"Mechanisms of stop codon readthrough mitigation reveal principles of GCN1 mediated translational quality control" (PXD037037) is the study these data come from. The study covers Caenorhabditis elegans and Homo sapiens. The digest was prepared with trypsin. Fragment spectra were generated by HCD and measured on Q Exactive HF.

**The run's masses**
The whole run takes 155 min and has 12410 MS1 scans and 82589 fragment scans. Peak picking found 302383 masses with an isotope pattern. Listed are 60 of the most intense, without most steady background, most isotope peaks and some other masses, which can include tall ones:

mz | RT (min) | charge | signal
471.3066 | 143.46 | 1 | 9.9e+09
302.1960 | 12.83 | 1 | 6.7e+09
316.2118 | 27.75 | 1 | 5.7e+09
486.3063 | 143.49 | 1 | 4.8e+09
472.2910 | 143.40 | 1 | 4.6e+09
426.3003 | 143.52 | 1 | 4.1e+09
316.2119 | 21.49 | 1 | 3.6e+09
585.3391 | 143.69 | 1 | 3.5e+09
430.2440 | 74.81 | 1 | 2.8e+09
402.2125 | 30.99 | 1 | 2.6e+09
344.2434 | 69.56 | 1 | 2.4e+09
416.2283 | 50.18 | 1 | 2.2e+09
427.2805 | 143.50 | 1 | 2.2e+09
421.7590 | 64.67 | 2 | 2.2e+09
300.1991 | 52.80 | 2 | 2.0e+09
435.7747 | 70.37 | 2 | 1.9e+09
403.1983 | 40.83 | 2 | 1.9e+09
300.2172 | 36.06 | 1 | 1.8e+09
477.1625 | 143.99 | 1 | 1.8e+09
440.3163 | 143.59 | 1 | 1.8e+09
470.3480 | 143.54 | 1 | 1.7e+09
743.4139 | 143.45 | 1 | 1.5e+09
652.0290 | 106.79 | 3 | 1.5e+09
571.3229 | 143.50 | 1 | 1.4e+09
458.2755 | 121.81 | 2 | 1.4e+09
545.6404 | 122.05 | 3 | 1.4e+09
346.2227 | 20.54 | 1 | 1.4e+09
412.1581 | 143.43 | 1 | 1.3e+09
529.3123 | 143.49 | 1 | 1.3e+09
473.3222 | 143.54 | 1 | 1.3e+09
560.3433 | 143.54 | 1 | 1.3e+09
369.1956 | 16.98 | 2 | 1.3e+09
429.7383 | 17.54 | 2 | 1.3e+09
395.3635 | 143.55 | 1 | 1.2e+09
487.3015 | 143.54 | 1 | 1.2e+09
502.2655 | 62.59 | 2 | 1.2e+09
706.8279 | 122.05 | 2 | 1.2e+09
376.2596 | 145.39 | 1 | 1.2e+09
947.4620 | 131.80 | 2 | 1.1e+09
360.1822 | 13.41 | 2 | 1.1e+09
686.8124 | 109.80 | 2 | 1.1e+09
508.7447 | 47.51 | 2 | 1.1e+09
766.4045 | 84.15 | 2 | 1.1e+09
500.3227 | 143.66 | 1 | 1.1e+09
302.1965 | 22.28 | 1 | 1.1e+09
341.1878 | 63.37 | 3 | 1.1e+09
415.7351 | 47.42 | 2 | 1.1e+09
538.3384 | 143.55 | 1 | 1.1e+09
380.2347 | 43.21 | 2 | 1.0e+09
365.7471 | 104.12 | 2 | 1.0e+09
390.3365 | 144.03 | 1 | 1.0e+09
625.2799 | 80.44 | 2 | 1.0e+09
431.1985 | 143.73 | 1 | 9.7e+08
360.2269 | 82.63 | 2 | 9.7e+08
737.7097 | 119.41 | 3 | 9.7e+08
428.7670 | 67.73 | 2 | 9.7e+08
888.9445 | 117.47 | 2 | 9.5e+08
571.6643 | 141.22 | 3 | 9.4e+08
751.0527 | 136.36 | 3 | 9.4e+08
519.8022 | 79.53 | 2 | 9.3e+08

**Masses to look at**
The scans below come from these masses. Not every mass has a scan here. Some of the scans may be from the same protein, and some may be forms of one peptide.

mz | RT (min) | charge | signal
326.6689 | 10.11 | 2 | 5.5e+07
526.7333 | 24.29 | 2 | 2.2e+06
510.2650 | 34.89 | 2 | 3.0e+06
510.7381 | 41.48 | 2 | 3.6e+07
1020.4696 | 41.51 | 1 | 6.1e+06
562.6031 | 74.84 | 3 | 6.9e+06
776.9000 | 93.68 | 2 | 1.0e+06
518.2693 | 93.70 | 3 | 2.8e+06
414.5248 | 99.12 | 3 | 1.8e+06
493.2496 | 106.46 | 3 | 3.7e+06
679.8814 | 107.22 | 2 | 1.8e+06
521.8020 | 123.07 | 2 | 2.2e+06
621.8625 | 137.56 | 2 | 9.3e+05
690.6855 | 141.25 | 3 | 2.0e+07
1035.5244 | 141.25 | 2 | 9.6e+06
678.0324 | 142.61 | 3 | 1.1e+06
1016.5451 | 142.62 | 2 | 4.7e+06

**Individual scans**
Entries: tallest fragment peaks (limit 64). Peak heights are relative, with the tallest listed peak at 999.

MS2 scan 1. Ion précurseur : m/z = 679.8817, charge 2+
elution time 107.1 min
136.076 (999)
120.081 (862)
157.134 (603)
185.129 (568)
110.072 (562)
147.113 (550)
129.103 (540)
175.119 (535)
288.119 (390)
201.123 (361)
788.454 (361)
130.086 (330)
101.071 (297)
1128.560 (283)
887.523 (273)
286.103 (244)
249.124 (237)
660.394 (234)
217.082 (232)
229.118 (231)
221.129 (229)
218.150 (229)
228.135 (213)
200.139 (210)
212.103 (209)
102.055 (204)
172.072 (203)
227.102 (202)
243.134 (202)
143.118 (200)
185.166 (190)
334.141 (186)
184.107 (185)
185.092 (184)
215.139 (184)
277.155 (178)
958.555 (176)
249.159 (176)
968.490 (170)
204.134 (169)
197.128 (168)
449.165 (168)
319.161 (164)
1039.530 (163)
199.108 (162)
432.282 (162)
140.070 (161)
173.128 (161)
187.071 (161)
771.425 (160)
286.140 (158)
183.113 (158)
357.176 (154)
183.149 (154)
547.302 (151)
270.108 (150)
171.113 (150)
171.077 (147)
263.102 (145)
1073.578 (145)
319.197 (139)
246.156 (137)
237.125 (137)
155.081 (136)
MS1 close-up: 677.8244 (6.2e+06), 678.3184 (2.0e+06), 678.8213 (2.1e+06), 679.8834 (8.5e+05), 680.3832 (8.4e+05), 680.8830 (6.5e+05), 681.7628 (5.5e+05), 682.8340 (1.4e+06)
Candidate: LATDAVQLDLTAK
Confidence: firm
Source protein: RNA polymerase II-associated protein 1 N-terminal domain-containing protein (CELE_F56B3.4, H2L086)
Explained peaks: 147.11 is y1 +K, 218.15 is y2 +A, 319.20 is y3 +T, 432.28 is y4 +L, 547.30 is y5 +D, 660.39 is y6 +L, 788.45 is y7 +Q, 887.52 is y8 +V, 958.56 is y9 +A, 1073.58 is y10 +D, 185.13 is b2 +LA, 129.10 is y1-H2O, 130.09 is y1-NH3, 200.14 is y2-H2O, 201.12 is y2-NH3, 771.43 is y7-NH3, 157.13 is a2, 270.11 is internal ATD-H2O, 286.14 is internal DAV, 288.12 is internal ATD, 357.18 is internal QLD, 101.07 is immonium Q

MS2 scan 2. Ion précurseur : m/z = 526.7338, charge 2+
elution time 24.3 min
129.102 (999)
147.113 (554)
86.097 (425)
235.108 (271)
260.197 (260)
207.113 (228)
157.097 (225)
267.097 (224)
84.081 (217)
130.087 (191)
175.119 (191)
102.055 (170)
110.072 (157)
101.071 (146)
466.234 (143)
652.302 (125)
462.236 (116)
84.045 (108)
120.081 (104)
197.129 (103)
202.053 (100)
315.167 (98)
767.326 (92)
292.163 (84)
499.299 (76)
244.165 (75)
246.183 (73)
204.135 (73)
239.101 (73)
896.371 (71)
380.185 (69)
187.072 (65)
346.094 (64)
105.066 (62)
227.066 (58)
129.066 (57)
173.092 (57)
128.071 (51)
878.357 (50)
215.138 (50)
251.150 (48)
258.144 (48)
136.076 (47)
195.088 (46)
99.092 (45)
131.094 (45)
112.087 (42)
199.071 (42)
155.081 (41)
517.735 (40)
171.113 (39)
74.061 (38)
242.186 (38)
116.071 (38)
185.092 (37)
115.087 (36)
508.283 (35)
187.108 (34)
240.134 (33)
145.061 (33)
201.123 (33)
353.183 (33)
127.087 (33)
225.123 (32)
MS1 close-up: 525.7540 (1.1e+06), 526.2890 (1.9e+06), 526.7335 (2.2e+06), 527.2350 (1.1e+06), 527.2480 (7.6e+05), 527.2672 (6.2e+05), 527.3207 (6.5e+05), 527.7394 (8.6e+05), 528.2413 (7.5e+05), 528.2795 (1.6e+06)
Candidate: GVEDGEGM[+31.9898]VK
Confidence: good
Source protein: Myosin, essential light chain (mlc-3, P53014)
Explained peaks: 147.11 is y1 +K, 246.18 is y2 +V, 466.23 is y4 +GM[+31.9898], 652.30 is y6 +GE, 767.33 is y7 +D, 896.37 is y8 +E, 157.10 is b2 +GV, 130.09 is y1-NH3, 878.36 is y8-H2O, 129.10 is a2, 258.14 is a3, 517.74 is precursor-H2O++, 84.05 is immonium E-H2O, 84.08 is immonium K-NH3, 102.06 is immonium E

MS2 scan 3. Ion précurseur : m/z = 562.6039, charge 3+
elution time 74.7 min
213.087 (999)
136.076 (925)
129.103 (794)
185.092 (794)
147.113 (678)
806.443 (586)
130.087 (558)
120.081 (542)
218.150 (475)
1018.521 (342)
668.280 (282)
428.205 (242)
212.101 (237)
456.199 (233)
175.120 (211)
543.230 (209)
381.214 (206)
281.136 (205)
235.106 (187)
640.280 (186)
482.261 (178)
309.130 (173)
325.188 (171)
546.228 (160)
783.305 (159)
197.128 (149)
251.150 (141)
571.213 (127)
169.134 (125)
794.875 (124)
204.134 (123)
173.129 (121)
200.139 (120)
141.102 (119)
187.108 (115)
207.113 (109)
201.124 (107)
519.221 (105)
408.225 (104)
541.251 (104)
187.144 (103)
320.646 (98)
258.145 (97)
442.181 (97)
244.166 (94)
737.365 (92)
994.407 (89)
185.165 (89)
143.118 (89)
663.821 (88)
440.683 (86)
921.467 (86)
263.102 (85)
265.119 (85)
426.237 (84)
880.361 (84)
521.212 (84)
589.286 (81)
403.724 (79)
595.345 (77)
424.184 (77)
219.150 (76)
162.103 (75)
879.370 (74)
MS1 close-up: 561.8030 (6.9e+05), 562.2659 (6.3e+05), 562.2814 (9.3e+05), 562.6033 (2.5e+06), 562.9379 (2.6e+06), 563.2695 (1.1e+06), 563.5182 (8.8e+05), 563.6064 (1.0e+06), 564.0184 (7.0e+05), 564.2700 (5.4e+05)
Candidate: PDFGGGHPDPNLTYAK
Confidence: firm
Source protein: phosphoglucomutase (alpha-D-glucose-1,6-bisphosphate-dependent) (pgm-1, Q21742)
Explained peaks: 147.11 is y1 +K, 218.15 is y2 +A, 381.21 is y3 +Y, 482.26 is y4 +T, 595.35 is y5 +L, 806.44 is y7 +PN, 403.72 is y7++, 921.47 is y8 +D, 1018.52 is y9 +P, 663.82 is y13++, 737.37 is y14++ +F, 794.88 is y15++ +D, 213.09 is b2 +PD, 668.28 is b7, 880.36 is b9 +PD, 440.68 is b9++, 546.23 is b11++ +PN, 129.10 is y1-H2O, 130.09 is y1-NH3, 200.14 is y2-H2O, 201.12 is y2-NH3, 185.09 is a2, 640.28 is a7, 207.11 is internal YA-CO, 212.10 is internal PN, 235.11 is internal YA, 263.10 is internal DF, 265.12 is internal TY, 309.13 is internal GGGH, 325.19 is internal PNL, 424.18 is internal PDPN, 426.24 is internal PNLT, 120.08 is immonium F, 136.08 is immonium Y

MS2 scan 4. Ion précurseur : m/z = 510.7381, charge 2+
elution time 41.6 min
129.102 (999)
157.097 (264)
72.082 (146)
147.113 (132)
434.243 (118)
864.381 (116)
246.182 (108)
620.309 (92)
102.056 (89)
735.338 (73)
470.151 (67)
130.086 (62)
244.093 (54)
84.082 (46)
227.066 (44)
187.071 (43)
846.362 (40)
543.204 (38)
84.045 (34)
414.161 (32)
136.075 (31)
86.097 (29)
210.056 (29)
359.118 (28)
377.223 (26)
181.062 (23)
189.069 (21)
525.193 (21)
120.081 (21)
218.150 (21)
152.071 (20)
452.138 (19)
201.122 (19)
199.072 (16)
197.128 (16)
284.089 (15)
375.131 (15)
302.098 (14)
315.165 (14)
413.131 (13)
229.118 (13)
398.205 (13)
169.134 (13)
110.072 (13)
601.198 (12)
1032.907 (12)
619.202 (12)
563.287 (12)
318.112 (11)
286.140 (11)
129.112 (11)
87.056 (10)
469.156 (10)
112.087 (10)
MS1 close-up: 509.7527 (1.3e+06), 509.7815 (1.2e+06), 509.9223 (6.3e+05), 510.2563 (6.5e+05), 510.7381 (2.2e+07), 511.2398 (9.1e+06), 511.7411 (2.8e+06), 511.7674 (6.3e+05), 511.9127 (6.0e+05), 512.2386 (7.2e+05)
Relative to scan 2, this peptide measures about 31.99 Da lighter. Shared peaks include that scan's b2, y1 and y2. Moved by the same mass: scan 2's y4 to 434.24, y6 to 620.31, y7 to 735.34, y8 to 864.38.
Candidate: GVEDGEGMVK
Confidence: firm
Source protein: Myosin, essential light chain (mlc-3, P53014)
Explained peaks: 147.11 is y1 +K, 246.18 is y2 +V, 377.22 is y3 +M, 434.24 is y4 +G, 563.29 is y5 +E, 620.31 is y6 +G, 735.34 is y7 +D, 864.38 is y8 +E, 157.10 is b2 +GV, 286.14 is b3 +E, 130.09 is y1-NH3, 846.36 is y8-H2O, 129.10 is a2, 187.07 is internal GE, 189.07 is internal GM, 201.12 is internal VE-CO, 229.12 is internal VE, 244.09 is internal GEG, 284.09 is internal EDG-H2O, 302.10 is internal EDG, 318.11 is internal EGM, 359.12 is internal DGEG, 375.13 is internal GEGM, 72.08 is immonium V, 84.05 is immonium E-H2O, 84.08 is immonium K-NH3, 102.06 is immonium E

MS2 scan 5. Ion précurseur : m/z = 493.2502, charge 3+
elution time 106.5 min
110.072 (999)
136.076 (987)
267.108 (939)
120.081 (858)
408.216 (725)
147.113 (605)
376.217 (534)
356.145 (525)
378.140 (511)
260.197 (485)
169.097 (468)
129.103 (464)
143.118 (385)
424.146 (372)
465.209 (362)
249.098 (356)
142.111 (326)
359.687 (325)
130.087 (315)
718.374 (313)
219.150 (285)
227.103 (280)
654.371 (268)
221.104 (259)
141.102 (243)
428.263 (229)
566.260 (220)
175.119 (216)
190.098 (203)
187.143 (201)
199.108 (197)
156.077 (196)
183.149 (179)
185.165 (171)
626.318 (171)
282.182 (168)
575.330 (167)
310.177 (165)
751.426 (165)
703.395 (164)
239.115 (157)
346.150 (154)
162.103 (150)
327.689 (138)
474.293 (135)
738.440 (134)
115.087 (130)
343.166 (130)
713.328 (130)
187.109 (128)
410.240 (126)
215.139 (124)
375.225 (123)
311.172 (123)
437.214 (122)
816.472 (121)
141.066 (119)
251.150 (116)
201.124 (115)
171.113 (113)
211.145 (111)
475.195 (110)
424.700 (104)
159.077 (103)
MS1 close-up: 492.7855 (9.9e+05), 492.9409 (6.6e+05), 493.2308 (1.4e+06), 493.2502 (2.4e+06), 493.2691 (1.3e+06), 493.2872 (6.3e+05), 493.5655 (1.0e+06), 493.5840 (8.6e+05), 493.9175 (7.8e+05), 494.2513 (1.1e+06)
Candidate: ADLHEFYQVDLK
Confidence: firm
Source protein: Glycogen debranching enzyme (agl-1, O62334)
Explained peaks: 147.11 is y1 +K, 260.20 is y2 +L, 375.23 is y3 +D, 474.29 is y4 +V, 437.21 is b4, 566.26 is b5 +E, 713.33 is b6 +F, 129.10 is y1-H2O, 130.09 is y1-NH3, 159.08 is a2, 110.07 is immonium H, 120.08 is immonium F, 136.08 is immonium Y

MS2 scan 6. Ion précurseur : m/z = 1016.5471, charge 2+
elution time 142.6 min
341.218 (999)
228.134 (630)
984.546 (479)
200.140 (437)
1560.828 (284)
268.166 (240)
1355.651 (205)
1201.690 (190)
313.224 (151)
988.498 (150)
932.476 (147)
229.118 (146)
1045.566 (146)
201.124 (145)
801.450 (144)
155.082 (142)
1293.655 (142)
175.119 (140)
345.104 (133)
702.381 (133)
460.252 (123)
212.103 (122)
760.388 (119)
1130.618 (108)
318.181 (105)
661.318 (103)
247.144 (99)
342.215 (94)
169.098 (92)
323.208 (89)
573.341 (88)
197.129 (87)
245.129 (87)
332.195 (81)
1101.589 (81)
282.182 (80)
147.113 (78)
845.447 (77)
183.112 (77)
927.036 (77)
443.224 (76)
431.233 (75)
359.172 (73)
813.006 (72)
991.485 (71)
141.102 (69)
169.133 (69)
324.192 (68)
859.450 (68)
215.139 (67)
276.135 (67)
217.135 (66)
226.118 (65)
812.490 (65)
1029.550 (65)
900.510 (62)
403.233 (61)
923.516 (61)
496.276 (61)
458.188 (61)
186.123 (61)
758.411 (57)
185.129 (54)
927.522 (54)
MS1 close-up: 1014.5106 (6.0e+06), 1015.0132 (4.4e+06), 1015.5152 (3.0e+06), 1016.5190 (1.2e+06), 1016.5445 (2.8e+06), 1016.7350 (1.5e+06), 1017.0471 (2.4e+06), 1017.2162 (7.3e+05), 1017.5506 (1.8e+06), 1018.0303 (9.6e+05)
Candidate: NLLMPGIYTEVVEIQQGK
Confidence: firm
Source protein: GOST seven transmembrane domain-containing protein (C52B9.4, Q22938)
Explained peaks: 147.11 is y1 +K, 332.20 is y3 +QG, 460.25 is y4 +Q, 573.34 is y5 +I, 702.38 is y6 +E, 801.45 is y7 +V, 900.51 is y8 +V, 1029.55 is y9 +E, 1130.62 is y10 +T, 1293.66 is y11 +Y, 1560.83 is y14 +PGI, 228.13 is b2 +NL, 341.22 is b3 +L, 186.12 is y2-H2O, 443.22 is y4-NH3, 323.21 is b3-H2O, 324.19 is b3-NH3, 200.14 is a2, 313.22 is a3, 155.08 is internal PG, 201.12 is internal EV-CO, 229.12 is internal EV, 268.17 is internal PGI, 431.23 is internal PGIY, 661.32 is internal PGIYTE

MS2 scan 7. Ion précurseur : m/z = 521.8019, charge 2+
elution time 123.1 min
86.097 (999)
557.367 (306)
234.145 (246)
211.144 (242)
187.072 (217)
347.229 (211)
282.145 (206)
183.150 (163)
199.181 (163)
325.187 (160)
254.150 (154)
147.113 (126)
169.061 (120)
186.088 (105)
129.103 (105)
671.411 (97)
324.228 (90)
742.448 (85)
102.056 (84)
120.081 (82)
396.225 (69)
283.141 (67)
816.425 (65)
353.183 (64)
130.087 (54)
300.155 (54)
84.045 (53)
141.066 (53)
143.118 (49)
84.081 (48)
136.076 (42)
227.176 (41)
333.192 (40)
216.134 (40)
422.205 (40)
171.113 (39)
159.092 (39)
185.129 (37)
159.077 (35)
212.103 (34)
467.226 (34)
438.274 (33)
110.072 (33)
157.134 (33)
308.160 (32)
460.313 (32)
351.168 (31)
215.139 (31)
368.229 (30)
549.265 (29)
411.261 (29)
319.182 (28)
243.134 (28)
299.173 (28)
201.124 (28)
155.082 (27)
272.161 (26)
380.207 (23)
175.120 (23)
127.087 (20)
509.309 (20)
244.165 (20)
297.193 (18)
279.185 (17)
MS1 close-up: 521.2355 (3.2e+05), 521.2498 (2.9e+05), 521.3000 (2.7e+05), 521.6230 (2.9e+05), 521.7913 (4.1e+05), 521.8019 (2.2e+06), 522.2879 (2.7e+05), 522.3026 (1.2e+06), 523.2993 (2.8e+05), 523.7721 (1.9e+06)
Candidate: LLGPLSEWK
Confidence: firm
Source protein: Glycogen debranching enzyme (agl-1, O62334)
Explained peaks: 147.11 is y1 +K, 333.19 is y2 +W, 549.27 is y4 +SE, 380.21 is y6++ +PL, 816.43 is y7 +G, 227.18 is b2 +LL, 129.10 is y1-H2O, 130.09 is y1-NH3, 199.18 is a2, 84.05 is immonium E-H2O, 84.08 is immonium K-NH3, 86.10 is immonium L/I, 102.06 is immonium E, 159.09 is immonium W

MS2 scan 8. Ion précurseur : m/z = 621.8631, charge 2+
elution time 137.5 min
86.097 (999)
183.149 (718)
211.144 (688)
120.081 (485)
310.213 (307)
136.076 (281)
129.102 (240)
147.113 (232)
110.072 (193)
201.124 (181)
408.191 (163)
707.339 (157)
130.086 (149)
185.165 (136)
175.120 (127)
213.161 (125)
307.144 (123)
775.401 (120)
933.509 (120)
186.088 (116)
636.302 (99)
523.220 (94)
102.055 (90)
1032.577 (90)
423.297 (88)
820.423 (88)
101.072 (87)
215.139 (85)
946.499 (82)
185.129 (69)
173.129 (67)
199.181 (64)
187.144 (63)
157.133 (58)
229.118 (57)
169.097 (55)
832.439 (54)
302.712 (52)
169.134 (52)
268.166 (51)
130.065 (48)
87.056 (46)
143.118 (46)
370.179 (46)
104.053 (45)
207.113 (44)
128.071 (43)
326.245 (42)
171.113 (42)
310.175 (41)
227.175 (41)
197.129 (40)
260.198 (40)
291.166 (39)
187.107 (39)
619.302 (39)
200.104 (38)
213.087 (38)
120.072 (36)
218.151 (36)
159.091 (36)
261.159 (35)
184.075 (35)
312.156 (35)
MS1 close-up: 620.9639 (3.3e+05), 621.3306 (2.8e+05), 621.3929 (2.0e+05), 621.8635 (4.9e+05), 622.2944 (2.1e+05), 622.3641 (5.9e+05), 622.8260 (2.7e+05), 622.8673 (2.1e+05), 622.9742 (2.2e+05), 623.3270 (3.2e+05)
Candidate: PLVLIALDTC[+57.0215]K
Confidence: firm
Source protein: phosphoglucomutase (alpha-D-glucose-1,6-bisphosphate-dependent) (pgm-1, Q21742)
Explained peaks: 147.11 is y1 +K, 307.14 is y2 +C[+57.0215], 408.19 is y3 +T, 523.22 is y4 +D, 636.30 is y5 +L, 707.34 is y6 +A, 820.42 is y7 +I, 933.51 is y8 +L, 1032.58 is y9 +V, 211.14 is b2 +PL, 310.21 is b3 +V, 423.30 is b4 +L, 129.10 is y1-H2O, 130.09 is y1-NH3, 183.15 is a2, 157.13 is internal IA-CO, 185.13 is internal IA, 185.17 is internal LV-CO, 199.18 is internal LI-CO, 201.12 is internal LD-CO, 213.16 is internal LV, 227.18 is internal LI, 229.12 is internal LD, 326.25 is internal LVL, 86.10 is immonium L/I

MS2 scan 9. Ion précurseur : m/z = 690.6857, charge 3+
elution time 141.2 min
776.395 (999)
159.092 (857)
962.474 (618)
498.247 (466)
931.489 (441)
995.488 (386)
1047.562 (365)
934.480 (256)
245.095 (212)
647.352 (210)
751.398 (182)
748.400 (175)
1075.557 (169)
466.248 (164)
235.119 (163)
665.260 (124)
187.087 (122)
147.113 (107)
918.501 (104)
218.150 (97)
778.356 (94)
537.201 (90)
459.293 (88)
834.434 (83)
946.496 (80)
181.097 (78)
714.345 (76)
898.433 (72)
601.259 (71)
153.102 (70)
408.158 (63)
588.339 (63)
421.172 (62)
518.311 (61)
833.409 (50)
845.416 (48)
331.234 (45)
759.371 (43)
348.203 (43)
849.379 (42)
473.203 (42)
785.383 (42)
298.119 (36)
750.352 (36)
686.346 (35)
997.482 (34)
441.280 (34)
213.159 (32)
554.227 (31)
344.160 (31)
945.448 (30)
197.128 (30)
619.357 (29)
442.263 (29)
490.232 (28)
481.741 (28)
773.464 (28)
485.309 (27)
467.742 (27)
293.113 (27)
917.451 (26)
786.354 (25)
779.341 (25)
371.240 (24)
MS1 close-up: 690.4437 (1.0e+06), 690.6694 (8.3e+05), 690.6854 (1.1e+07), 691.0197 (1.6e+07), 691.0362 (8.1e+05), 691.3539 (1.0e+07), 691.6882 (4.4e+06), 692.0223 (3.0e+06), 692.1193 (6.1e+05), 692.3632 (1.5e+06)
Candidate: RLTFEEWLPM[+15.9949]YEQLAK
Confidence: firm
Source protein: Myosin, essential light chain (mlc-3, P53014)
Explained peaks: 147.11 is y1 +K, 218.15 is y2 +A, 331.23 is y3 +L, 459.29 is y4 +Q, 588.34 is y5 +E, 751.40 is y6 +Y, 898.43 is y7 +M[+15.9949], 995.49 is y8 +P, 498.25 is y8++, 371.24 is b3 +RLT, 518.31 is b4 +F, 647.35 is b5 +E, 776.40 is b6 +E, 962.47 is b7 +W, 481.74 is b7++, 1075.56 is b8 +L, 441.28 is y4-H2O, 442.26 is y4-NH3, 834.43 is y7-CH4SO, 931.49 is y8-CH4SO, 466.25 is y8-CH4SO++, 759.37 is b6-NH3, 945.45 is b7-NH3, 619.36 is a5, 748.40 is a6, 934.48 is a7, 1047.56 is a8, 245.10 is internal PM[+15.9949], 293.11 is internal YE, 408.16 is internal PM[+15.9949]Y, 421.17 is internal YEQ, 537.20 is internal PM[+15.9949]YE, 665.26 is internal PM[+15.9949]YEQ, 159.09 is immonium W

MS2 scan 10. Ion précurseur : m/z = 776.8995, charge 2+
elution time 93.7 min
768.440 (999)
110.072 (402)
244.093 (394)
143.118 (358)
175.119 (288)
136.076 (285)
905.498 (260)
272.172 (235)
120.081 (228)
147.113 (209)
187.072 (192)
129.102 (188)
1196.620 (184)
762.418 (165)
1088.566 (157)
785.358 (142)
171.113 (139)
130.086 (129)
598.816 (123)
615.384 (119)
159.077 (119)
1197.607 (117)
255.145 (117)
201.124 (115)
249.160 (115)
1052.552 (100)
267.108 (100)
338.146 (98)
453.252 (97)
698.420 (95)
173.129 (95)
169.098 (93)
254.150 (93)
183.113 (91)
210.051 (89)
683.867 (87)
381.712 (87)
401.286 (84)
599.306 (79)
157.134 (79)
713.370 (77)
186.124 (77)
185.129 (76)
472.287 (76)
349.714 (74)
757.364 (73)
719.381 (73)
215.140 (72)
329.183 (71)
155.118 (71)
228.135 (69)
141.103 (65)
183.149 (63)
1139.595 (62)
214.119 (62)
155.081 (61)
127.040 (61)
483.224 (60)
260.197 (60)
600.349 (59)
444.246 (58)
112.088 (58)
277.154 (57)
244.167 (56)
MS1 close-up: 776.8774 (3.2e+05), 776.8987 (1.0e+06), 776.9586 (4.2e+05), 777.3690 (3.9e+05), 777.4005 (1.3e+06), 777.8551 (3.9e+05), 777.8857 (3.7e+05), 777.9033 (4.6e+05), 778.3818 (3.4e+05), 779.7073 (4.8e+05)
Candidate: DAGLGSFHPAQSIPR
Confidence: firm
Source protein: GOST seven transmembrane domain-containing protein (C52B9.4, Q22938)
Explained peaks: 175.12 is y1 +R, 272.17 is y2 +P, 472.29 is y4 +SI, 600.35 is y5 +Q, 768.44 is y7 +PA, 905.50 is y8 +H, 453.25 is y8++, 1052.55 is y9 +F, 1139.60 is y10 +S, 1196.62 is y11 +G, 598.82 is y11++, 683.87 is y13++ +GL, 719.38 is y14++ +A, 187.07 is b2 +DA, 244.09 is b3 +G, 785.36 is b8, 255.15 is y2-NH3, 444.25 is y8-H2O++, 483.22 is b6-H2O, 159.08 is a2, 757.36 is a8, 141.10 is internal PA-CO, 143.12 is internal GL-CO, 169.10 is internal PA, 171.11 is internal GL, 173.13 is internal SI-CO, 183.11 is internal SI-H2O, 201.12 is internal SI, 228.14 is internal GLG, 329.18 is internal QSI, 110.07 is immonium H, 112.09 is immonium R-NH3, 120.08 is immonium F

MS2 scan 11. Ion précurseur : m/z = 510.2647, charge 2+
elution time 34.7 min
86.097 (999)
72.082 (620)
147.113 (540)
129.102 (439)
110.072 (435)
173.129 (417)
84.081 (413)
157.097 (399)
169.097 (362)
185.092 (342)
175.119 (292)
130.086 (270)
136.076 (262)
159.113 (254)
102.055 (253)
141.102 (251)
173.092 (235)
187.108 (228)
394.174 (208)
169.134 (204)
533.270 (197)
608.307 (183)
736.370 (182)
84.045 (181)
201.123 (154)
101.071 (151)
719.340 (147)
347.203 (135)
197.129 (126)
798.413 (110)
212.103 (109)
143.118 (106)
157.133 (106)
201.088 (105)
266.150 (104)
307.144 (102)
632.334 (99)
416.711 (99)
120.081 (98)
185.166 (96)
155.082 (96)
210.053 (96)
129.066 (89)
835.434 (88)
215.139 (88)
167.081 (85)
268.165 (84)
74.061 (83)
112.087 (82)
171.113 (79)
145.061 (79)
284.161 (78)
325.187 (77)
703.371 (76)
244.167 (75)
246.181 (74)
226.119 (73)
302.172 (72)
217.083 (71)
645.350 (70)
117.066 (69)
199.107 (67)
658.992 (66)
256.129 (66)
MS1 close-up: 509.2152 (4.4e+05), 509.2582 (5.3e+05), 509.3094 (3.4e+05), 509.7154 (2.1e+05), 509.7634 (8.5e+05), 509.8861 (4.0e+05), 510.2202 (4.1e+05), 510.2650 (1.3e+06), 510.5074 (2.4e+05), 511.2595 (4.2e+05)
Candidate: SPVQTISC[+57.0215]K
Confidence: firm
Source protein: GOST seven transmembrane domain-containing protein (C52B9.4, Q22938)
Explained peaks: 147.11 is y1 +K, 307.14 is y2 +C[+57.0215], 394.17 is y3 +S, 608.31 is y5 +TI, 736.37 is y6 +Q, 835.43 is y7 +V, 185.09 is b2 +SP, 284.16 is b3 +V, 129.10 is y1-H2O, 130.09 is y1-NH3, 719.34 is y6-NH3, 167.08 is b2-H2O, 266.15 is b3-H2O, 157.10 is a2, 302.17 is internal TIS, 325.19 is internal PVQ, 72.08 is immonium V, 74.06 is immonium T, 84.05 is immonium Q-NH3, 84.08 is immonium K-NH3, 86.10 is immonium L/I, 101.07 is immonium Q

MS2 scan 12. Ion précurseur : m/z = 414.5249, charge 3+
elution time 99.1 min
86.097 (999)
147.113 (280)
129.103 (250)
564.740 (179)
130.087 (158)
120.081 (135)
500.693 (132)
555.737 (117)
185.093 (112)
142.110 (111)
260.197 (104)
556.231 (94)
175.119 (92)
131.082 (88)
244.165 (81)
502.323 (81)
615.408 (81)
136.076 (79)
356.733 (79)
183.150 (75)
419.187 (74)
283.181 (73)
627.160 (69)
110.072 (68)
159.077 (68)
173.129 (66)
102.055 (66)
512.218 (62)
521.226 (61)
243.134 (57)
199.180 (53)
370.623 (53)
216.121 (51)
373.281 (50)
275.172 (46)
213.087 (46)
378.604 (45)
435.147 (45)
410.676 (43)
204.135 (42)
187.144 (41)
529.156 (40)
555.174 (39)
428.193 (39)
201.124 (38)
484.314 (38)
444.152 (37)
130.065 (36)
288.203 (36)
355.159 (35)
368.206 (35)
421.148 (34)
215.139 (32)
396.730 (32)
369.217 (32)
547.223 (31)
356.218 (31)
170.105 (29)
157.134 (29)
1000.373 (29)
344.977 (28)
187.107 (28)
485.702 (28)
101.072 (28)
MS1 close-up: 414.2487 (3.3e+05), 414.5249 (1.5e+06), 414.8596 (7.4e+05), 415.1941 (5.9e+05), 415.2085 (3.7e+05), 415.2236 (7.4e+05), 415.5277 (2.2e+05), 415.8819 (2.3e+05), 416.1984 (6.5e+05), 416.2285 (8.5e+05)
Candidate: LSADEADELLK with a calcium ion in place of two protons (+37.947 Da); the site is not settled
Confidence: good
Source protein: Myosin, essential light chain (mlc-3, P53014)
Explained peaks: 147.11 is y1 +K, 260.20 is y2 +L, 373.28 is y3 +L, 187.14 is y3++, 502.32 is y4 +E, 428.19 is y7++ +EAD[+37.9469], 485.70 is y8++ +D, 521.23 is y9++ +A, 564.74 is y10++ +S, 201.12 is b2 +LS, 129.10 is y1-H2O, 130.09 is y1-NH3, 484.31 is y4-H2O, 355.16 is y6-NH3++, 419.19 is y7-H2O++, 512.22 is y9-H2O++, 555.74 is y10-H2O++, 556.23 is y10-NH3++, 173.13 is a2, 244.17 is a3, 131.08 is internal SA-CO, 159.08 is internal SA, 215.14 is internal EL-CO, 243.13 is internal EL, 356.22 is internal ELL, 86.10 is immonium L/I, 102.06 is immonium E

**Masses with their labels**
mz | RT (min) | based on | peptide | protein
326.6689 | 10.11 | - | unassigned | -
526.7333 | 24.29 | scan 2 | GVEDGEGM[+31.9898]VK | mlc-3
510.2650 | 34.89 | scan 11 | SPVQTISC[+57.0215]K | C52B9.4
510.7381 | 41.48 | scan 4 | GVEDGEGMVK | mlc-3
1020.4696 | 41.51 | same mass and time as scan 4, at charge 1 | GVEDGEGMVK | mlc-3
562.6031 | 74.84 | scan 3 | PDFGGGHPDPNLTYAK | pgm-1
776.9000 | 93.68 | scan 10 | DAGLGSFHPAQSIPR | C52B9.4
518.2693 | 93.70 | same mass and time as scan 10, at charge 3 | DAGLGSFHPAQSIPR | C52B9.4
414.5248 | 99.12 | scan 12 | LSADEADELLK and a calcium ion in place of two protons (+37.947 Da), position not fixed by the fragments | mlc-3
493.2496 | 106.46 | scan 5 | ADLHEFYQVDLK | agl-1
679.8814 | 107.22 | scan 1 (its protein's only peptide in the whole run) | LATDAVQLDLTAK | RNA polymerase II-associated protein 1 N-terminal domain-containing protein (H2L086) (rests on one peptide)
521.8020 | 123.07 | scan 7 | LLGPLSEWK | agl-1
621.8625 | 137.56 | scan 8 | PLVLIALDTC[+57.0215]K | pgm-1
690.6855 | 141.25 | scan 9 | RLTFEEWLPM[+15.9949]YEQLAK | mlc-3
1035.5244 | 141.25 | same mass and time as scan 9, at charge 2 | RLTFEEWLPM[+15.9949]YEQLAK | mlc-3
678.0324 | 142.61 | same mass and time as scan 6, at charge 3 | NLLMPGIYTEVVEIQQGK | C52B9.4
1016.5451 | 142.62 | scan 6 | NLLMPGIYTEVVEIQQGK | C52B9.4

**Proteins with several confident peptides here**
- Scans 2, 4, 9 and 12: 3 peptides of Myosin, essential light chain (mlc-3, P53014). These scans cover residues 60-75 and 116-136 of its 153 residues.
- Scans 3 and 8: 2 peptides of phosphoglucomutase (alpha-D-glucose-1,6-bisphosphate-dependent) (pgm-1, Q21742). These scans cover residues 261-276 and 544-554 of its 568 residues.
- Scans 5 and 7: 2 peptides of Glycogen debranching enzyme (agl-1, O62334). These scans cover residues 123-131 and 283-294 of its 1467 residues.
- Scans 6, 10 and 11: 3 peptides of GOST seven transmembrane domain-containing protein (C52B9.4, Q22938). These scans cover residues 17-34, 117-125 and 156-170 of its 558 residues.